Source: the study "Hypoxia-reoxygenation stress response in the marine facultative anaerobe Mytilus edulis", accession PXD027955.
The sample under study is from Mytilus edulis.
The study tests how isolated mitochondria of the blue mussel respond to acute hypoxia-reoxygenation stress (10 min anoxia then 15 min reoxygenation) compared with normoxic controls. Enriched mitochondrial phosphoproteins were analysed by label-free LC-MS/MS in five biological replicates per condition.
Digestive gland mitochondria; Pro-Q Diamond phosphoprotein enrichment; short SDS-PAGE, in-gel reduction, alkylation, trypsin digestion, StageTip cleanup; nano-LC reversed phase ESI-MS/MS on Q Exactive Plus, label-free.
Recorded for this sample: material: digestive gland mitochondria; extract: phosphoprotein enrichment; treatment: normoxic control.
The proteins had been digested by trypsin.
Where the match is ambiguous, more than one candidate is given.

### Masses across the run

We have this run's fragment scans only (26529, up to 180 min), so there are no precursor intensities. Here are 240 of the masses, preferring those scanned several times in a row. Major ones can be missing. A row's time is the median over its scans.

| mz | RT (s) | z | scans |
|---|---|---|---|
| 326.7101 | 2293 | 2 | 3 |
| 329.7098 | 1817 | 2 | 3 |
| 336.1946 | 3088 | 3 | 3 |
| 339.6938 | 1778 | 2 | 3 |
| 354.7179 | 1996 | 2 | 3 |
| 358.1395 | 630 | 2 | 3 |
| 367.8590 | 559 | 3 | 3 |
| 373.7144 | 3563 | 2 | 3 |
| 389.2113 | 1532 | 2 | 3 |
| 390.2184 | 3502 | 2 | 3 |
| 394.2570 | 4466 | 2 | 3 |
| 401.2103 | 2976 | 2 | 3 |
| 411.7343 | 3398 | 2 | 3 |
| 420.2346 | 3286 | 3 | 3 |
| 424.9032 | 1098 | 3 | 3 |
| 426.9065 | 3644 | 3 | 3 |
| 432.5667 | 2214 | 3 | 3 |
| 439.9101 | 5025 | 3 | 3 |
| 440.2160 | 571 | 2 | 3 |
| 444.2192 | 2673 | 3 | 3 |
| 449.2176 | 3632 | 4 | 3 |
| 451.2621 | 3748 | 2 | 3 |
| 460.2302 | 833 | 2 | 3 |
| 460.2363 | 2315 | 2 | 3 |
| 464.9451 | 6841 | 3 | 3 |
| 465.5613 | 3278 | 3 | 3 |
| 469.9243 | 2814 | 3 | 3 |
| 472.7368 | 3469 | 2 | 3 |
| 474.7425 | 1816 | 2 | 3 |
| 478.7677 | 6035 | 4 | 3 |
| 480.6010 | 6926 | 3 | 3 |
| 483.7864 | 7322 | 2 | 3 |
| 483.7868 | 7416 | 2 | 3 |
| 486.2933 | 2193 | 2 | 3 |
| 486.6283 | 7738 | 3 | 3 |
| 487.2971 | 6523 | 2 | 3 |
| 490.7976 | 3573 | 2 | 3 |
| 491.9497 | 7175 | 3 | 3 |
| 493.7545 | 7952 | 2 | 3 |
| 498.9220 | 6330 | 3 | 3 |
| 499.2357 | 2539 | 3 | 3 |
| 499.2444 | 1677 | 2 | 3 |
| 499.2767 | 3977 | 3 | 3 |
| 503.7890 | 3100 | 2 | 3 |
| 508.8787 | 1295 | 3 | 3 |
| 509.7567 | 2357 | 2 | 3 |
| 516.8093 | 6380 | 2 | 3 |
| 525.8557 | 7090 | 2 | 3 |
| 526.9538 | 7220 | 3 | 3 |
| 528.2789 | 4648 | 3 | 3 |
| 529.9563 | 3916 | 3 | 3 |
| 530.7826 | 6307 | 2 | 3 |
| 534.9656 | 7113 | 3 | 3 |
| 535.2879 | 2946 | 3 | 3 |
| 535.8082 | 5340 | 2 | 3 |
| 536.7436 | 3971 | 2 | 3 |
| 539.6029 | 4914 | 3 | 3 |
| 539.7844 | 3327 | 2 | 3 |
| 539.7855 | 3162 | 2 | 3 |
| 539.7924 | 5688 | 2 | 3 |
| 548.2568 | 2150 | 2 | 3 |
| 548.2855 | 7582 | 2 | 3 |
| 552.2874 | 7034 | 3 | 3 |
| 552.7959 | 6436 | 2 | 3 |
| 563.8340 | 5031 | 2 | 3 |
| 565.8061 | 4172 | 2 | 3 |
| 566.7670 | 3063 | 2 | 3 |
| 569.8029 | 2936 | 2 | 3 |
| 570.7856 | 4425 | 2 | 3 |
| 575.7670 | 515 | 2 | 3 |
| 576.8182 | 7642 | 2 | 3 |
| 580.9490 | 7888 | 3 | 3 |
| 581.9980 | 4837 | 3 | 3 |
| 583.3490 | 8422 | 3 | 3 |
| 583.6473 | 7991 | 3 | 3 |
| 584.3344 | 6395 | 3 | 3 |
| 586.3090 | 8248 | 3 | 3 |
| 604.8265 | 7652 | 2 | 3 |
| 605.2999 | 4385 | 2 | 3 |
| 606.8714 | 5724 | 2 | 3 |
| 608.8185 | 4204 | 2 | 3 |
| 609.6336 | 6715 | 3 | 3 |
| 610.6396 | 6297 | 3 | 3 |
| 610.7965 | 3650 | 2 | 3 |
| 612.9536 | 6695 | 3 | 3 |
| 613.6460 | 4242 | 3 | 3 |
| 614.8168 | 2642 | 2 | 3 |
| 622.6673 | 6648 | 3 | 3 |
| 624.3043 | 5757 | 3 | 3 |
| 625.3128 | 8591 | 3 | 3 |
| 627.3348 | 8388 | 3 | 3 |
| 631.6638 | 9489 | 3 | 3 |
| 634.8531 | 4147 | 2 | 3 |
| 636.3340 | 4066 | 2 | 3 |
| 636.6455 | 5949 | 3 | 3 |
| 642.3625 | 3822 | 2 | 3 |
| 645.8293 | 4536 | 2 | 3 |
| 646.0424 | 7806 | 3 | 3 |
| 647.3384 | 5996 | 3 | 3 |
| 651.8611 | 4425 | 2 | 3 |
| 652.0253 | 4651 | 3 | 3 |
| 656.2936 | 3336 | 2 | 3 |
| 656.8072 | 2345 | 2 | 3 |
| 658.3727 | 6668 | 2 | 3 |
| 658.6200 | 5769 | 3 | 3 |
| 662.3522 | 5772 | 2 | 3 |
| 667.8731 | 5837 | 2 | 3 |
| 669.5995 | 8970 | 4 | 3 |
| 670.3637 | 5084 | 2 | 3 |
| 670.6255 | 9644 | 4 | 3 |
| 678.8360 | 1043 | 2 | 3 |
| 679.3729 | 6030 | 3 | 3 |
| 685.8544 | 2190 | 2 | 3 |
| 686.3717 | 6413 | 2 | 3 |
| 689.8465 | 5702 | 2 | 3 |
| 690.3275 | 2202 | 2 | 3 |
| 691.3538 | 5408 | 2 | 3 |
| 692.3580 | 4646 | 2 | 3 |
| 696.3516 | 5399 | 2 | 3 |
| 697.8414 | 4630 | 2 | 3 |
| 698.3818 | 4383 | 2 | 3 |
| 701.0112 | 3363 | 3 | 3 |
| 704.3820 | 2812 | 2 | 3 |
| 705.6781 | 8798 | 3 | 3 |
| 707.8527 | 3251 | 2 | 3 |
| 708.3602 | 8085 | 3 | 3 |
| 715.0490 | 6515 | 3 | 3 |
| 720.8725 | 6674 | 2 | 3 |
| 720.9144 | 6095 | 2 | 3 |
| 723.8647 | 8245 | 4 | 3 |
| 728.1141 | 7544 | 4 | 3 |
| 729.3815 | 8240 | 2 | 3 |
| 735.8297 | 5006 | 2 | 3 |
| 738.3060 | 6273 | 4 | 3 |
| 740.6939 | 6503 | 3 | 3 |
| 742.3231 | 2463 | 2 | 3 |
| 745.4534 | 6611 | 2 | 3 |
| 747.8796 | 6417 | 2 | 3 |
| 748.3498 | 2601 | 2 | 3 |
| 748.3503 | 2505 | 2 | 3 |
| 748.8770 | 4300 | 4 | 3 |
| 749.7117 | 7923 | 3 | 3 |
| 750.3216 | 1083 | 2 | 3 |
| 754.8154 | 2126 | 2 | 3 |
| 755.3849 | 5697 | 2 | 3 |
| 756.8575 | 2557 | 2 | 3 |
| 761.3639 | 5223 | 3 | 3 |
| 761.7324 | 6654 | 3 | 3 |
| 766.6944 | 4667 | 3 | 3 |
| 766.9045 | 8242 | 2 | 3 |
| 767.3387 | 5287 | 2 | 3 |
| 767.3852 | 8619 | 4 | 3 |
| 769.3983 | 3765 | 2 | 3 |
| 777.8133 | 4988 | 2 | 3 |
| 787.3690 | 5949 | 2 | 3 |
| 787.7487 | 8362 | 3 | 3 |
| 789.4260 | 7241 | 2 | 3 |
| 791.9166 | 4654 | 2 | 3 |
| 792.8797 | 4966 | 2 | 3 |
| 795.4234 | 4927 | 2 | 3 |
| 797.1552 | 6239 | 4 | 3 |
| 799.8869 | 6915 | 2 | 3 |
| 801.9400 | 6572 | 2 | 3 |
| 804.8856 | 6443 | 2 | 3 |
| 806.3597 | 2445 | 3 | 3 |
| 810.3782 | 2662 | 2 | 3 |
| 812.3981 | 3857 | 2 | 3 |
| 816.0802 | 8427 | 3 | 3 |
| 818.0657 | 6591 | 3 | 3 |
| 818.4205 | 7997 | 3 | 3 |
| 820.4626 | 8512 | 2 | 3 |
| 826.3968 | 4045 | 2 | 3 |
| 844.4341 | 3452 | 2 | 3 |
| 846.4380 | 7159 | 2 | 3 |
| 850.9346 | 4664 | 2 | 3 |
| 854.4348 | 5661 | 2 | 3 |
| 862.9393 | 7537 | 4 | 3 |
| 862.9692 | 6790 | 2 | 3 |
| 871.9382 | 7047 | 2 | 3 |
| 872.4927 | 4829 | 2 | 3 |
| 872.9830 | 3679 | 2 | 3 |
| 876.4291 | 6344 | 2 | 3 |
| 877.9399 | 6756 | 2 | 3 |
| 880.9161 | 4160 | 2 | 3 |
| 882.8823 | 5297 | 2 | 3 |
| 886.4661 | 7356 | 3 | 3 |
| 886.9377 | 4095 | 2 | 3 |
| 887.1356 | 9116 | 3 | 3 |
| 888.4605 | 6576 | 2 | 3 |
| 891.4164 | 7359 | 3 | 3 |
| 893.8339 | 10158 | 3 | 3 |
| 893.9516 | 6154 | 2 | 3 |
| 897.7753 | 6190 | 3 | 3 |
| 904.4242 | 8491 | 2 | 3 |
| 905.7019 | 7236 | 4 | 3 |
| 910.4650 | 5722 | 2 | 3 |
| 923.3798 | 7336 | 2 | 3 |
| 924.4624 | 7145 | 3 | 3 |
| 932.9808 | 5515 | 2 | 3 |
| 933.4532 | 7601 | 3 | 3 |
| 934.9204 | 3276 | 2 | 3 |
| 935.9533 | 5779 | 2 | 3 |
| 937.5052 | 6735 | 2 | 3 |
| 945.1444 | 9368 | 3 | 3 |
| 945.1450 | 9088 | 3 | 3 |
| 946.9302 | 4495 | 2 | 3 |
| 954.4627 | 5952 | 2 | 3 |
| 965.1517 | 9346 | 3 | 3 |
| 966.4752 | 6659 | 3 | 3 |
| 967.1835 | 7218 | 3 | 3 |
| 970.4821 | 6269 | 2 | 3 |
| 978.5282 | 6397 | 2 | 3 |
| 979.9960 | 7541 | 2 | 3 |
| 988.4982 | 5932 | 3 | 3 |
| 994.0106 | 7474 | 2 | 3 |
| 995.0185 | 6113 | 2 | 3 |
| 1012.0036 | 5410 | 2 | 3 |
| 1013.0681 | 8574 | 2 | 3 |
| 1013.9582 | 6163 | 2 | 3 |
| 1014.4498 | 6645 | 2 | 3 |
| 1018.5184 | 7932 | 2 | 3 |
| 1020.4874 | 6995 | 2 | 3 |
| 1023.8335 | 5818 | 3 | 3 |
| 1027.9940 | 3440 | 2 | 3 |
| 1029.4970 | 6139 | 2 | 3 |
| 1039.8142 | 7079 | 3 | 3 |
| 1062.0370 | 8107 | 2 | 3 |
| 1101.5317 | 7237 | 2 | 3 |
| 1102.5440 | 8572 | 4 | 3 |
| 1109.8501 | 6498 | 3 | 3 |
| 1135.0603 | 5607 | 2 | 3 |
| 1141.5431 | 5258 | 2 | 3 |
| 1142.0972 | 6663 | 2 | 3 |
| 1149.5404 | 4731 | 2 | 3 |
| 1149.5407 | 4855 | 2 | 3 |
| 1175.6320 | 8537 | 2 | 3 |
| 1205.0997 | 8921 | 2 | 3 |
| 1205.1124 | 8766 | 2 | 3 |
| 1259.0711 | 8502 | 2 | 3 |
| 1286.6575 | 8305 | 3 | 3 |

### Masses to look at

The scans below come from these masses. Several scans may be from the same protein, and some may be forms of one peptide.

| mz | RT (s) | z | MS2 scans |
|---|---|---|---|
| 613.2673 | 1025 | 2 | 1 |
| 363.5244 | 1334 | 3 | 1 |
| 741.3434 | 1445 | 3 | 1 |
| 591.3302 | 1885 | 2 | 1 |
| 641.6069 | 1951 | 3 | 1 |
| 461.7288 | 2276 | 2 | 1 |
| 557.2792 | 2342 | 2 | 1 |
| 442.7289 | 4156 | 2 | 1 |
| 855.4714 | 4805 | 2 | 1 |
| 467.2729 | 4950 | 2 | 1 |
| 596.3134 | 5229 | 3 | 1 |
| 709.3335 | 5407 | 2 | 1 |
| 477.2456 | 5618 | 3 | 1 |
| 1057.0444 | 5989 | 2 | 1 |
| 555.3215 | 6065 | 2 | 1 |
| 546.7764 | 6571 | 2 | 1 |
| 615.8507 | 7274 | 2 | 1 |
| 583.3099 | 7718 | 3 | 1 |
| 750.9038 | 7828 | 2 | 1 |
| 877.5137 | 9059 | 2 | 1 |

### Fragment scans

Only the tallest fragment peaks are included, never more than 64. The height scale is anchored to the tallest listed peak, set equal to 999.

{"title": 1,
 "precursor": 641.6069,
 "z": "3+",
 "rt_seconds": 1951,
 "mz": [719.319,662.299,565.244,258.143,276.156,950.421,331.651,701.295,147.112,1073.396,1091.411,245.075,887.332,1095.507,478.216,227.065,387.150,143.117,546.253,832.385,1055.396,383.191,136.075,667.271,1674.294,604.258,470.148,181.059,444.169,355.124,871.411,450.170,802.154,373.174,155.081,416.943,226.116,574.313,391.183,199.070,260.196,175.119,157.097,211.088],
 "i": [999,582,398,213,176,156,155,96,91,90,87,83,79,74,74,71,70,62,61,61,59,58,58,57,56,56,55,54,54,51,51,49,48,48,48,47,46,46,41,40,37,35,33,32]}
Marked peaks: y7 719.319; y6 662.299; y5 565.244; y2-H2O 258.143; y2 276.156; y6²⁺ 331.651; y1 147.112; b10-H2O 1073.396; b10 1091.411; b2 245.075; b8-H2O 887.332; y4 478.216; b2-H2O 227.065; b7-NH3²⁺ 387.150; b4-H2O 470.148; b8-H2O²⁺ 444.169; b3-H2O 355.124; y9-H2O 871.411; y3-H2O 373.174; int GP 155.081; y3 391.183
ID: EDQDKSSDEGLGPSSDEK (prob. 0.99)

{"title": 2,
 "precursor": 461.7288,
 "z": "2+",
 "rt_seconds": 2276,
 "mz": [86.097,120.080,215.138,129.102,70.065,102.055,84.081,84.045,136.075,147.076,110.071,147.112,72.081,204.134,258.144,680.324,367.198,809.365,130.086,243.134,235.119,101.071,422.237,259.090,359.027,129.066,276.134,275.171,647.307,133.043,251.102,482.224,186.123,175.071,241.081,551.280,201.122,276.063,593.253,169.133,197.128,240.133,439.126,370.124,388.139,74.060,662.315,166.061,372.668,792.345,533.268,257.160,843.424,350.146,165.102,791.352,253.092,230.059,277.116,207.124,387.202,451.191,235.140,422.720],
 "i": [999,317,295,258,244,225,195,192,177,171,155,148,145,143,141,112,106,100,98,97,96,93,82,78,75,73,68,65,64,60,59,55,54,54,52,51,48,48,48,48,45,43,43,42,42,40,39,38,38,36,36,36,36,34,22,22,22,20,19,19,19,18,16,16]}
Marked peaks: imm L/I 86.097; imm F 120.080; a2 215.138; y1-H2O 129.102; imm E 102.055; imm K-NH3 84.081; imm E-H2O 84.045; y1 147.112; y2-NH3 258.144; y5 680.324; y6 809.365; y1-NH3 130.086; b2 243.134; imm Q 101.071; y3 422.237; int EE 259.090; int FQ 276.134; y2 275.171; int EE-H2O 241.081; y4 551.280; y5-H2O 662.315; y6-NH3 792.345; y4-H2O 533.268; y2-H2O 257.160; y6-H2O 791.352; int EF 277.116
ID: LEEEFQK (prob. 0.99)

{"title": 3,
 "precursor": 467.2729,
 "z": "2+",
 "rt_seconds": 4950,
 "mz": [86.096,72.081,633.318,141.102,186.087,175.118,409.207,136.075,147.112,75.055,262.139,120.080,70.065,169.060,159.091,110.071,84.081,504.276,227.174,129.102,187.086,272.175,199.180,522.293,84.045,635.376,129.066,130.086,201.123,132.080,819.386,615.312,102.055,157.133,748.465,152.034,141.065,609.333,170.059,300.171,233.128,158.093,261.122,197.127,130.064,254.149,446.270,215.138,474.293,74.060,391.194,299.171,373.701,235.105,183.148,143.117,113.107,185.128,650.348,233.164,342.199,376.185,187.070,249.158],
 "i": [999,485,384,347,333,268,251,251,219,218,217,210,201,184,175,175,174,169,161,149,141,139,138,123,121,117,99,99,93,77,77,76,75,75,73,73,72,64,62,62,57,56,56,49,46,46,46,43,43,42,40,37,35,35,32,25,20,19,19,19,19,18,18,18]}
Marked peaks: imm L/I 86.096; b2 186.087; y3 409.207; y1 147.112; y2 262.139; imm F 120.080; b2-NH3 169.060; imm K-NH3 84.081; y4-H2O 504.276; y1-H2O 129.102; y4 522.293; imm Q-NH3 84.045; y5 635.376; y1-NH3 130.086; y6 748.465; a2 158.093; y3-H2O 391.194; b3 299.171; int IFD 376.185
ID: GQILIFDK (prob. 0.99)

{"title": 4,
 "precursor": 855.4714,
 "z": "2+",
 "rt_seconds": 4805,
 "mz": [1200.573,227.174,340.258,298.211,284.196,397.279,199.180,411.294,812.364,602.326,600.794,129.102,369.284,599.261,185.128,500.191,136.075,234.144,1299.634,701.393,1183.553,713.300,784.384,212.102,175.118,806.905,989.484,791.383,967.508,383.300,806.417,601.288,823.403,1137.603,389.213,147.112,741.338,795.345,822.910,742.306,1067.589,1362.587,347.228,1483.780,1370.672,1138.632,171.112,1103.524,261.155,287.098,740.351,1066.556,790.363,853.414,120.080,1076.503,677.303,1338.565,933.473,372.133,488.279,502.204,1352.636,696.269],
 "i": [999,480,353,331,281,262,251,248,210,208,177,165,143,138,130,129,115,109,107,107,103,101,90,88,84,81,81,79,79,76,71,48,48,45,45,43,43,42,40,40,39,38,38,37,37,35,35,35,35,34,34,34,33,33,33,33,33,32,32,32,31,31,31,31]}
Marked peaks: y10 1200.573; b2 227.174; b3 340.258; int LLA 298.211; int LAV 284.196; int LLAV 397.279; a2 199.180; b4 411.294; y5 602.326; y10²⁺ 600.794; y1-H2O 129.102; int PNC(+57.02)QV 599.261; int LA 185.128; int PNC(+57.02)Q 500.191; y11 1299.634; y6 701.393; y10-NH3 1183.553; int PNC(+57.02)QVN 713.300; int PN 212.102; y8 989.484; a4 383.300; y3 389.213; y1 147.112; y13 1483.780; y12 1370.672; int AV 171.112; y9 1103.524; y2 261.155; int PNC(+57.02) 372.133; y4 488.279; int NC(+57.02)QV 502.204
ID: ILLAVPNC(+57.02)QVNVQNK (prob. 0.99)

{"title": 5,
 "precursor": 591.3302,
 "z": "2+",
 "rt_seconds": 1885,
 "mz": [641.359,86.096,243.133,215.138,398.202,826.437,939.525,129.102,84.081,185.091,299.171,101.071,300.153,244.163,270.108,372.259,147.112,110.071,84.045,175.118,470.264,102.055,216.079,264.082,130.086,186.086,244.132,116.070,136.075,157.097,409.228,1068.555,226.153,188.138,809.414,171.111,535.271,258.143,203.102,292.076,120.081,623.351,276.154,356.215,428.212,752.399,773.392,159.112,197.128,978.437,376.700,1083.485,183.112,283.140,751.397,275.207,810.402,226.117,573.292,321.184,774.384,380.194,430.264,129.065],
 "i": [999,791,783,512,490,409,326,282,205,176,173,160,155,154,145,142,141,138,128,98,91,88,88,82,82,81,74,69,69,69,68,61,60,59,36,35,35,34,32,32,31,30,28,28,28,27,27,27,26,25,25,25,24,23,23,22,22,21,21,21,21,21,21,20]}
Marked peaks: y6 641.359; imm L/I 86.096; b2 243.133; a2 215.138; int PGDK 398.202; y8 826.437; y9 939.525; y1-H2O 129.102; imm K-NH3 84.081; int IGQ 299.171; imm Q 101.071; int EIG 300.153; y2 244.163; int PGD 270.108; y3 372.259; y1 147.112; imm E-H2O 84.045; y9²⁺ 470.264; imm E 102.055; y1-NH3 130.086; int GQ 186.086; y10 1068.555; y2-H2O 226.153; y8-NH3 809.414; int IG 171.111; y6-H2O 623.351; b3 356.215; int EIGQ 428.212; y7-NH3 752.399; y7-NH3²⁺ 376.700; int GQP 283.140; b8 810.402; int QP 226.117; y6²⁺ 321.184
ID: IEIGQPGDKPK (prob. 0.99)

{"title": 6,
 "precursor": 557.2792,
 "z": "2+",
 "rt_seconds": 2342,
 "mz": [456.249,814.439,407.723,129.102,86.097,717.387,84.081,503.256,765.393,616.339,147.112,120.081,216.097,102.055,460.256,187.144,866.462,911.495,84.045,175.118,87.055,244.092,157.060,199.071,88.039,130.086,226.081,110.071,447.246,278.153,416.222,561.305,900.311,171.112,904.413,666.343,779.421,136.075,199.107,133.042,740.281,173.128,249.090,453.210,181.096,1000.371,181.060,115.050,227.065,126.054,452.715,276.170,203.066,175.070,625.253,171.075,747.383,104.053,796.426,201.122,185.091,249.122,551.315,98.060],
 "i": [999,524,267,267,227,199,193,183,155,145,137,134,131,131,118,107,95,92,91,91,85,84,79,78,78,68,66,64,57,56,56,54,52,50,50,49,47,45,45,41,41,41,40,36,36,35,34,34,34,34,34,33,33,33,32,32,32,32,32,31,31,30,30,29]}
Marked peaks: y9²⁺ 456.249; y8 814.439; y8²⁺ 407.723; imm L/I 86.097; y7 717.387; y5 503.256; y6 616.339; y9 911.495; y1 175.118; imm D 88.039; y9-H2O²⁺ 447.246; y4 416.222; int PT-CO 171.112; int PT 199.107; int LS-CO 173.128; int PT-H2O 181.096; b2 203.066; a2 175.070; y8-H2O 796.426; int LS 201.122; int PS 185.091
ID: SDPPTLSGPSR (prob. 0.99)

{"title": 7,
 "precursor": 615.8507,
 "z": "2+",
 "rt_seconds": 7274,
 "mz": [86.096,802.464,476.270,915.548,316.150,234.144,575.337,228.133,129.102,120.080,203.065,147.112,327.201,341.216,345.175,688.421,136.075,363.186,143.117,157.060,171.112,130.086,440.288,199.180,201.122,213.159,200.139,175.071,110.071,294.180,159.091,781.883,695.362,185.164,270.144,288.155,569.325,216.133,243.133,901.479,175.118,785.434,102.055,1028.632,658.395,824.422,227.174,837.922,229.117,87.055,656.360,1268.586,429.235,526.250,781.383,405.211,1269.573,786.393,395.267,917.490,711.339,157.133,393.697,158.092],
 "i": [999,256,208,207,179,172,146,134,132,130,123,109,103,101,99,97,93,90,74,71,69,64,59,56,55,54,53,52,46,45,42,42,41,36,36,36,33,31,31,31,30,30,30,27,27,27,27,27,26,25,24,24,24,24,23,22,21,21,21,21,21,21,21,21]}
Marked peaks: imm L/I 86.096; y7 802.464; y4 476.270; y8 915.548; b3 316.150; y2 234.144; y5 575.337; int LN 228.133; y1-H2O 129.102; b2 203.065; y1 147.112; int NLV 327.201; int ILN 341.216; y3-H2O 345.175; y6 688.421; y3 363.186; y1-NH3 130.086; int LNLV 440.288; int IL-CO 199.180; int DI-CO 201.122; int LV 213.159; int LN-CO 200.139; a2 175.071; int LV-CO 185.164; a3 288.155; y2-H2O 216.133; int LE 243.133; y7-NH3 785.434; imm E 102.055; y9 1028.632; int IL 227.174; int DI 229.117; imm N 87.055; b6 656.360; b4 429.235; b5-NH3 526.250
ID: SDILNLVLESK (prob. 0.99)

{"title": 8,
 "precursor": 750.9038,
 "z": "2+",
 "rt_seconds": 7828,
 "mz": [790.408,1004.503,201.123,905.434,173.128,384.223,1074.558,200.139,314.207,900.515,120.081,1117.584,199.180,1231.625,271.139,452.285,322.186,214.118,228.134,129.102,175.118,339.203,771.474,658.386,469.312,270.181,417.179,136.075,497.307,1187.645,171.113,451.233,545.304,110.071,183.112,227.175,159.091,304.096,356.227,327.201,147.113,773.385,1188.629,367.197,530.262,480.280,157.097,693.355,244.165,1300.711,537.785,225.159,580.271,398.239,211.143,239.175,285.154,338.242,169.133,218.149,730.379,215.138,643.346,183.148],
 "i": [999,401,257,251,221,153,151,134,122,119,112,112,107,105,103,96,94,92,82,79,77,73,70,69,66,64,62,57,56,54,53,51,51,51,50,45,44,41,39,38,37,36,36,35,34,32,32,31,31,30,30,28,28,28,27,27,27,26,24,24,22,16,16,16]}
Marked peaks: y6 790.408; y8 1004.503; y7 905.434; b4 384.223; int NI-CO 200.139; imm F 120.081; y9 1117.584; y10 1231.625; int GVN 271.139; y2 322.186; int VN 214.118; int NI 228.134; int GV-CO 129.102; y1 175.118; a5 469.312; b3 270.181; b5 497.307; b2 171.113; y3 451.233; a4 356.227; int VNI 327.201; y6-NH3 773.385; b4-NH3 367.197; b5-NH3 480.280; int GV 157.097; y5 693.355; y4 580.271; int PL 211.143; int PL-CO 183.148
ID: LGVNIVDPLEEFR (prob. 0.99)

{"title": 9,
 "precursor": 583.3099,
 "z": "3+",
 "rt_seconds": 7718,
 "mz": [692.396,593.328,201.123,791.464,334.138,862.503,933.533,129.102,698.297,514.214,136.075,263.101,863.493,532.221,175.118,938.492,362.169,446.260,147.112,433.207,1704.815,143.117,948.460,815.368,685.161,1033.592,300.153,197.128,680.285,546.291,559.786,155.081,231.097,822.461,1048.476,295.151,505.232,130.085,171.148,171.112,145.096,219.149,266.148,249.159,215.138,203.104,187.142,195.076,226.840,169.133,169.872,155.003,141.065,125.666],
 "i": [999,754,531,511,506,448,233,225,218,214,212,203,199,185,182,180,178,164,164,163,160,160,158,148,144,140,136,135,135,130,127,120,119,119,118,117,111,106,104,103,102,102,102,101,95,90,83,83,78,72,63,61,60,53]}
Marked peaks: y6 692.396; y5 593.328; y7 791.464; int FDA 334.138; y8 862.503; y9 933.533; y1-H2O 129.102; b7-H2O 698.297; b5-H2O 514.214; int FD 263.101; b5 532.221; int VFD 362.169; y4 446.260; y1 147.112; int VFDA 433.207; int VA-CO 143.117; b8 815.368; int DAI 300.153; b2-H2O 155.081; int TE 231.097; y1-NH3 130.085; int VA 171.112; a2 145.096; int TE-CO 203.104
ID: ATETEPSVAAVVFDAIK (prob. 0.99)

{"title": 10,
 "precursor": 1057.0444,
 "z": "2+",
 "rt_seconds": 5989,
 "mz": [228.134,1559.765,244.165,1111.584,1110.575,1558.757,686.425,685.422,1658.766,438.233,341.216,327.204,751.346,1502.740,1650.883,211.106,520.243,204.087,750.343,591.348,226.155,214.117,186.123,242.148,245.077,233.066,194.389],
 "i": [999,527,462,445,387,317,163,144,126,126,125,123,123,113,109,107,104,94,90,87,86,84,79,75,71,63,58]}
Marked peaks: b2 228.134; y15 iso1 1559.765; y2 244.165; y10 iso1 1111.584; y10 1110.575; y15 1558.757; b4-NH3 438.233; b3 341.216; int INV 327.204; b2-NH3 211.106; y5 591.348; y2-H2O 226.155; int NV 214.117; int NV-CO 186.123; int QI 242.148
ID: VQINVGGGYNPTTGYFTVPK via the M+1 peak (prob. 0.90)

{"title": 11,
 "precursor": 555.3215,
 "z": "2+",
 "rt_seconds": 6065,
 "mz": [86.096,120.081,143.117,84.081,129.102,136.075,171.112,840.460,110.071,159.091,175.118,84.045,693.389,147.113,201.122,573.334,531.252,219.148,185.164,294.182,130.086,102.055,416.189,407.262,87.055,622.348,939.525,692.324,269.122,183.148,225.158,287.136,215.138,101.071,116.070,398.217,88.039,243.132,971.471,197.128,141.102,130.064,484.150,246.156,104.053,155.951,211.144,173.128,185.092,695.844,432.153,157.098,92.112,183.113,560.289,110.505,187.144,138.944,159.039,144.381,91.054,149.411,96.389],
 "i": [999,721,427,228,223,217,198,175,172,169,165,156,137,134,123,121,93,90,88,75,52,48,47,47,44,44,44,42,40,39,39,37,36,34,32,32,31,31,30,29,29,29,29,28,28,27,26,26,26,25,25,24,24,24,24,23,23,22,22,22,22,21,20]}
Marked peaks: imm L/I 86.096; imm F 120.081; a2 143.117; imm K-NH3 84.081; y1-H2O 129.102; b2 171.112; y7 840.460; y6 693.389; y1 147.113; y2 294.182; y1-NH3 130.086; y3 407.262; imm N 87.055; y5 622.348; y8 939.525; int TL 215.138; int TL-H2O 197.128; int TL-CO 187.144
ID: GIVFANTLFK (prob. 0.99)

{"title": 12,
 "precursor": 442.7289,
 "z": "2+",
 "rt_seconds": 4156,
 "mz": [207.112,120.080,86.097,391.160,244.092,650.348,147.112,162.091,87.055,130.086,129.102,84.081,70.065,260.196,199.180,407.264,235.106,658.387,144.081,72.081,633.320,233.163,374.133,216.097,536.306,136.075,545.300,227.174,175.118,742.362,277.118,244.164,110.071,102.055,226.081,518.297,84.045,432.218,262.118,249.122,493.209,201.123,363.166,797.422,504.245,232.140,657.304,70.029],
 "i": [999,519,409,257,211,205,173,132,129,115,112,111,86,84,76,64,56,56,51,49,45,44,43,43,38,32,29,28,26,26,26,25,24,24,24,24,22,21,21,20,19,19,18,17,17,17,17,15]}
Marked peaks: a2 207.112; imm F 120.080; imm L/I 86.097; int FNE 391.160; int NE 244.092; y5 650.348; y1 147.112; imm N 87.055; y1-NH3 130.086; y1-H2O 129.102; imm K-NH3 84.081; y2 260.196; y3 407.264; b2 235.106; y5-NH3 633.320; int NE-CO 216.097; y4 536.306; int EF 277.118; imm E 102.055; int NE-H2O 226.081; y4-H2O 518.297; imm E-H2O 84.045; int FN 262.118; int EF-CO 249.122; y6 797.422; int NEFI 504.245
ID: SFNEFIK (prob. 0.99)

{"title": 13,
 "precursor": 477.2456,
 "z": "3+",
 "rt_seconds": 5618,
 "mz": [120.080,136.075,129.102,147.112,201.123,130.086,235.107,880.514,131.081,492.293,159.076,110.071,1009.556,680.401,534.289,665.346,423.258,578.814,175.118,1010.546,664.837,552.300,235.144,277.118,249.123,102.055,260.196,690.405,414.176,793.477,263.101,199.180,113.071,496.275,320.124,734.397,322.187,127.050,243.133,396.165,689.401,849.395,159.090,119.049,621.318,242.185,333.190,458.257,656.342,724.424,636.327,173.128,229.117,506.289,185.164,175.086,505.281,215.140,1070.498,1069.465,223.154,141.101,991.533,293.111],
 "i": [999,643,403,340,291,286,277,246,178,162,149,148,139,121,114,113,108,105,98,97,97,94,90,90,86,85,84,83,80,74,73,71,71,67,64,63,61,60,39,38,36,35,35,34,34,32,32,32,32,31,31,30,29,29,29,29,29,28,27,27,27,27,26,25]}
Marked peaks: imm F 120.080; imm Y 136.075; y1-H2O 129.102; y1 147.112; int SL 201.123; y1-NH3 130.086; int DF-CO 235.107; y7 880.514; a2 131.081; b2 159.076; y8 1009.556; y5 680.401; y4-H2O 534.289; y3 423.258; y9²⁺ 578.814; y11²⁺ 664.837; y4 552.300; int FE 277.118; int FE-CO 249.123; imm E 102.055; y2 260.196; y6 793.477; int DF 263.101; y8-H2O²⁺ 496.275; int GDF 320.124; y2-H2O 242.185; int ESLK 458.257; y10²⁺ 636.327; int SL-CO 173.128; y8²⁺ 505.281; y8-H2O 991.533; int EY 293.111
ID: TGDFESLKEYLK (prob. 0.75)

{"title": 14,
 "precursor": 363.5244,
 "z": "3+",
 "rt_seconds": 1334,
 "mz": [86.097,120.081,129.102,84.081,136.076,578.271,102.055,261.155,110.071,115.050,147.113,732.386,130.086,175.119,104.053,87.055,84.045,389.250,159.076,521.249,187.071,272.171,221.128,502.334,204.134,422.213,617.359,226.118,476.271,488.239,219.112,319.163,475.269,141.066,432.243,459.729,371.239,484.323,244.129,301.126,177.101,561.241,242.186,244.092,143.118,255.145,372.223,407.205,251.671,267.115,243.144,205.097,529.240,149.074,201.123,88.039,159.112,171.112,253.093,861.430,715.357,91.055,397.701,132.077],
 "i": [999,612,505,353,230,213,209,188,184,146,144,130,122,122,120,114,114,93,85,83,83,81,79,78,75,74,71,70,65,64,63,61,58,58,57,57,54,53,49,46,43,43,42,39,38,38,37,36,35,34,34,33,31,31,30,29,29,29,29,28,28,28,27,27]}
Marked peaks: imm L/I 86.097; y1-H2O 129.102; imm K-NH3 84.081; imm E 102.055; y2 261.155; y1 147.113; y6 732.386; y1-NH3 130.086; imm N 87.055; imm E-H2O 84.045; y3 389.250; y4 502.334; y7-H2O²⁺ 422.213; y5 617.359; y9²⁺ 488.239; y8²⁺ 459.729; y3-H2O 371.239; y4-H2O 484.323; y2-NH3 244.129; int GGE 244.092; a2 143.118; y3-NH3 372.223; y4²⁺ 251.671; y2-H2O 243.144; imm D 88.039; b2 171.112; y7 861.430; y6-NH3 715.357
ID: LGGEDDLKNK (prob. 0.99)

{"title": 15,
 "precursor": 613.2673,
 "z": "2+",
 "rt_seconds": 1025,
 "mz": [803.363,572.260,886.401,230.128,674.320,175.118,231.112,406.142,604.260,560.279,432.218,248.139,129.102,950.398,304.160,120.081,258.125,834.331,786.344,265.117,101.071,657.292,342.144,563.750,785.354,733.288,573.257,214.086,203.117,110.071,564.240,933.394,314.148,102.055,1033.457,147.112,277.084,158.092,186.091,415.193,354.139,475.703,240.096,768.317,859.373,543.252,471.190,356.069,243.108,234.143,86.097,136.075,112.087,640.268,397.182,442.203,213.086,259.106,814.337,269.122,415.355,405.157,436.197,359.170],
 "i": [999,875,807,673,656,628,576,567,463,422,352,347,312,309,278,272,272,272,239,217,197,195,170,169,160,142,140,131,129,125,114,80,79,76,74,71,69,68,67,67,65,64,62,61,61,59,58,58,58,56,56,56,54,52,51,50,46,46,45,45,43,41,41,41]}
Marked peaks: y6 803.363; y7-CH4SO 886.401; y5 674.320; y1 175.118; b3-NH3 406.142; precursor-H2O²⁺ 604.260; y4 560.279; y3 432.218; a2 248.139; y7 950.398; y2 304.160; imm F 120.081; b2-H2O 258.125; a1 101.071; y5-NH3 657.292; y6-H2O 785.354; imm E 102.055; int M(+15.99)E 277.084; y1-NH3 158.092; y3-NH3 415.193; y7²⁺ 475.703; y4-NH3 543.252; int NQ 243.108; imm R-NH3 112.087; b2-NH3 259.106; b3-H2O 405.157; b3-CH4SO 359.170
ID: QFM(+15.99)ENQQER (prob. 0.99)

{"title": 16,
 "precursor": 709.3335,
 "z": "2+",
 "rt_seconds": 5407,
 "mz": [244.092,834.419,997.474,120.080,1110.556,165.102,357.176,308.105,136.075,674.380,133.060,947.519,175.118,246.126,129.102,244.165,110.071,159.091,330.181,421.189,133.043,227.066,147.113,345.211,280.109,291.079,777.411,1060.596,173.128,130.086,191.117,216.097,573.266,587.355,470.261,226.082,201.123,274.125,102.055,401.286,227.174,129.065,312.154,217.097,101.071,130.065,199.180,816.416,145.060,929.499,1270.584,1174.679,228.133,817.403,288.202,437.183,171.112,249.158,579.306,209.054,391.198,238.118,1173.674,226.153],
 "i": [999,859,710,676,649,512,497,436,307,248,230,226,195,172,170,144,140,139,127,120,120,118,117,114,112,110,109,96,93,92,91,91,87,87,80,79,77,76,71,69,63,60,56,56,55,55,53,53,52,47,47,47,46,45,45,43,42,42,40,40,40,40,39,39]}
Marked peaks: y8 997.474; imm F 120.080; y9 1110.556; b2 308.105; imm Y 136.075; y6 674.380; y1 175.118; b3 421.189; imm C(cam) 133.043; a2 280.109; y5 587.355; imm E 102.055; y3 401.286; int II 227.174; int II-CO 199.180; int SG 145.060; y10 1270.584; y2 288.202; int C(+57.02)LY 437.183
ID: FC(+57.02)LYC(+57.02)SGEIIR (prob. 0.99)

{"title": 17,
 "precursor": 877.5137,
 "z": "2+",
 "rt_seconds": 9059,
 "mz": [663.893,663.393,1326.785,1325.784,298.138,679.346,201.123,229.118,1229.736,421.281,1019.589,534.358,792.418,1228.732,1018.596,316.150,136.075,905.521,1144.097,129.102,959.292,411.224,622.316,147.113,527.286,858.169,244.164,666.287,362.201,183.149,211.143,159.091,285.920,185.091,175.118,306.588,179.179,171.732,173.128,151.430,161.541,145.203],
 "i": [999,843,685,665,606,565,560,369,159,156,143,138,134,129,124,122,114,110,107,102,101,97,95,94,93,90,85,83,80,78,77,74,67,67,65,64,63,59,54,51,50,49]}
Marked peaks: y13²⁺ iso1 663.893; y13²⁺ 663.393; y13 iso1 1326.785; y13 1325.784; b3-H2O 298.138; y7 679.346; a2 201.123; b2 229.118; b12 1229.736; int LPPL 421.281; y8 792.418; y12 1228.732; y10 1018.596; b3 316.150; imm Y 136.075; y9 905.521; y1-H2O 129.102; b4-H2O 411.224; y6 622.316; y1 147.113; y4 362.201; int LP-CO 183.149; int LP 211.143
ID: DLSLPPLLLLGPYGTGK (prob. 0.90)

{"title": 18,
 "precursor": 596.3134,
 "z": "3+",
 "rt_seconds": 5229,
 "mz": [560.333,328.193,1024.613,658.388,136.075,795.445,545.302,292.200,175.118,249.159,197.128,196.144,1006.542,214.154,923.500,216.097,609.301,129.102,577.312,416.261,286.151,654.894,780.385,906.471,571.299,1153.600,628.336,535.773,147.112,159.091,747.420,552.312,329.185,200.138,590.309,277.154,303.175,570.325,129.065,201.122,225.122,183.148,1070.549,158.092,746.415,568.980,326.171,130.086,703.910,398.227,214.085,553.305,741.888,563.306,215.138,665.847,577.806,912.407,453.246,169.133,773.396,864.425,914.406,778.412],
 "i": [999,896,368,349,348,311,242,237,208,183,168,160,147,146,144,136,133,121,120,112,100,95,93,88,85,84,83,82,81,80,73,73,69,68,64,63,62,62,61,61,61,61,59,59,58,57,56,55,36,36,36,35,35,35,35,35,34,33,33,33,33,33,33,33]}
Marked peaks: y5 658.388; y6 795.445; y4 545.302; y1 175.118; y8-CH4SO 1006.542; a2 214.154; y7 923.500; y9²⁺ 609.301; y3 416.261; y2-NH3 286.151; y7-NH3 906.471; y8²⁺ 535.773; b5-H2O 552.312; precursor-H2O³⁺ 590.309; y2 303.175; b5 570.325; b2-NH3 225.122; y8 1070.549; y1-NH3 158.092; b3-NH3 326.171; y6²⁺ 398.227; y10²⁺ 665.847; y7-H2O²⁺ 453.246; y12²⁺ 773.396; b7 864.425; y6-NH3 778.412
ID: QLTNLFM(+15.99)QHLEIQR (prob. 0.99)

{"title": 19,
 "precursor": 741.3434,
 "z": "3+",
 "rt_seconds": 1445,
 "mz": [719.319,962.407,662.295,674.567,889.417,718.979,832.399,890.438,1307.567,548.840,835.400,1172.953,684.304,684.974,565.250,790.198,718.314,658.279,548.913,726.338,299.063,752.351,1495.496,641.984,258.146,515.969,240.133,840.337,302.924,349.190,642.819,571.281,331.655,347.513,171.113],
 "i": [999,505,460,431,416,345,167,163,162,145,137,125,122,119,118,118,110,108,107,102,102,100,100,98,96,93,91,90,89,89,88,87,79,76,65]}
Marked peaks: y7 719.319; y6 662.295; y9 889.417; y8 832.399; y13 1307.567; y19³⁺ 684.304; y5 565.250; b12-NH3²⁺ 658.279; y2-H2O 258.146; y6²⁺ 331.655; b2 171.113
ID: VAKEDQDKSSDEGLGPSSDEK via the M+1 peak (prob. 0.85)

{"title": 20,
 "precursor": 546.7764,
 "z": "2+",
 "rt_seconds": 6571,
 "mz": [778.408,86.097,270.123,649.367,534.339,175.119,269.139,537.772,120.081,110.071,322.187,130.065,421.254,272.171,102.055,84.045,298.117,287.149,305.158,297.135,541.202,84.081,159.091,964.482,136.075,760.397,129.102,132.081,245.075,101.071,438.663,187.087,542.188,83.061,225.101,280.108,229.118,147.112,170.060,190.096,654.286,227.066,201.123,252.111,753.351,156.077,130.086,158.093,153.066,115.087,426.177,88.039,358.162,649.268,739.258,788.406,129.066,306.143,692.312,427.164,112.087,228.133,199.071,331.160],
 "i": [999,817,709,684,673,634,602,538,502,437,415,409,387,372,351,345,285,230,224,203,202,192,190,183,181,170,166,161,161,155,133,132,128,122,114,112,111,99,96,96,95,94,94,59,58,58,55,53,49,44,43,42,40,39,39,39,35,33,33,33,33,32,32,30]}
Marked peaks: y6 778.408; imm L/I 86.097; y5 649.367; y4 534.339; y1 175.119; precursor-H2O²⁺ 537.772; imm F 120.081; y2 322.187; y3 421.254; imm E 102.055; imm E-H2O 84.045; b2-NH3 298.117; a2 287.149; y2-NH3 305.158; b2-H2O 297.135; b4-H2O 541.202; imm W 159.091; y7 964.482; y6-H2O 760.397; int ED 245.075; a1 101.071; b4-NH3 542.188; int DL 229.118; b5-H2O 654.286; int ED-H2O 227.066; int DL-CO 201.123; b6-H2O 753.351; y1-NH3 158.093; b3-H2O 426.177; imm D 88.039; int EDL 358.162; b3-NH3 427.164; imm R-NH3 112.087
ID: QWEDLVFR (prob. 0.99)

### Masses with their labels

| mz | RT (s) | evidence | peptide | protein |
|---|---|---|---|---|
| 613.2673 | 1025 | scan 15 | QFM(+15.99)ENQQER | SLK (A0A8S3U181) |
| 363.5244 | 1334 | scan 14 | LGGEDDLKNK | SLK (A0A8S3U181) |
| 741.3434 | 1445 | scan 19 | VAKEDQDKSSDEGLGPSSDEK via the M+1 peak | SLK (A0A8S3U181) |
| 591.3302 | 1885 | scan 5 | IEIGQPGDKPK | SLK (A0A8S3U181) |
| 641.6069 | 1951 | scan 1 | EDQDKSSDEGLGPSSDEK | SLK (A0A8S3U181) |
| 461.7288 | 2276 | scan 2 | LEEEFQK | SLK (A0A8S3U181) |
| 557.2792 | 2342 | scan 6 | SDPPTLSGPSR | SLK (A0A8S3U181) |
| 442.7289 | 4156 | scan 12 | SFNEFIK | SLK (A0A8S3U181) |
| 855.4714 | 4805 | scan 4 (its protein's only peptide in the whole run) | ILLAVPNC(+57.02)QVNVQNK | Osteoclast-stimulating factor 1 (A0A8S3TJ56) (rests on one peptide) |
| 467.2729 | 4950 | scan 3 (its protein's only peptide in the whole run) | GQILIFDK | C1QL (A0A8S3QDP9) (rests on one peptide) |
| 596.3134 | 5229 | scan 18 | QLTNLFM(+15.99)QHLEIQR | Peptidase M60 domain-containing protein (A0A8S3RKI2) |
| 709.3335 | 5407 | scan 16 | FC(+57.02)LYC(+57.02)SGEIIR | Peptidase M60 domain-containing protein (A0A8S3RKI2) |
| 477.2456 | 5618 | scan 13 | TGDFESLKEYLK (uncertain) | - |
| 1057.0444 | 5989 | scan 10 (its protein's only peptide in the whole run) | VQINVGGGYNPTTGYFTVPK via the M+1 peak | C1QL (A0A8S3QDP9) (rests on one peptide) |
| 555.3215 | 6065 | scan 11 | GIVFANTLFK | Mitochondrial Rho GTPase 1-A,Cilia- and flagella-associated protein 52 (A0A8S3T5F2) |
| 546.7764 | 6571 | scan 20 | QWEDLVFR | SLK (A0A8S3U181) |
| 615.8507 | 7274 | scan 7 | SDILNLVLESK | SLK (A0A8S3U181) |
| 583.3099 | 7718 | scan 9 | ATETEPSVAAVVFDAIK | SLK (A0A8S3U181) |
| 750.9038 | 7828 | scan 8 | LGVNIVDPLEEFR | Uncharacterized protein (A0A8S3SII0) |
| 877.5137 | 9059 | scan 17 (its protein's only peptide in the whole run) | DLSLPPLLLLGPYGTGK | Probable helicase with zinc finger domain (A0A8S3UP86) (rests on one peptide) |

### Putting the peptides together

- Scans 1, 2, 5, 6, 7, 9, 12, 14, 15, 19 and 20: 11 peptides of SLK (MEDL_49682, A0A8S3U181). These scans cover residues 13-22, 256-266, 270-276, 305-315, 495-515, 550-566, 635-645, 967-975, 1135-1142 and 1194-1200 of its 1788 residues.
- Scans 3 and 10: 2 peptides of C1QL (MEDL_7142, A0A8S3QDP9). These scans cover residues 75-102 of its 225 residues.
- Scans 16 and 18: 2 peptides of Peptidase M60 domain-containing protein (MEDL_24030, A0A8S3RKI2). These scans cover residues 160-170 and 198-211 of its 1157 residues.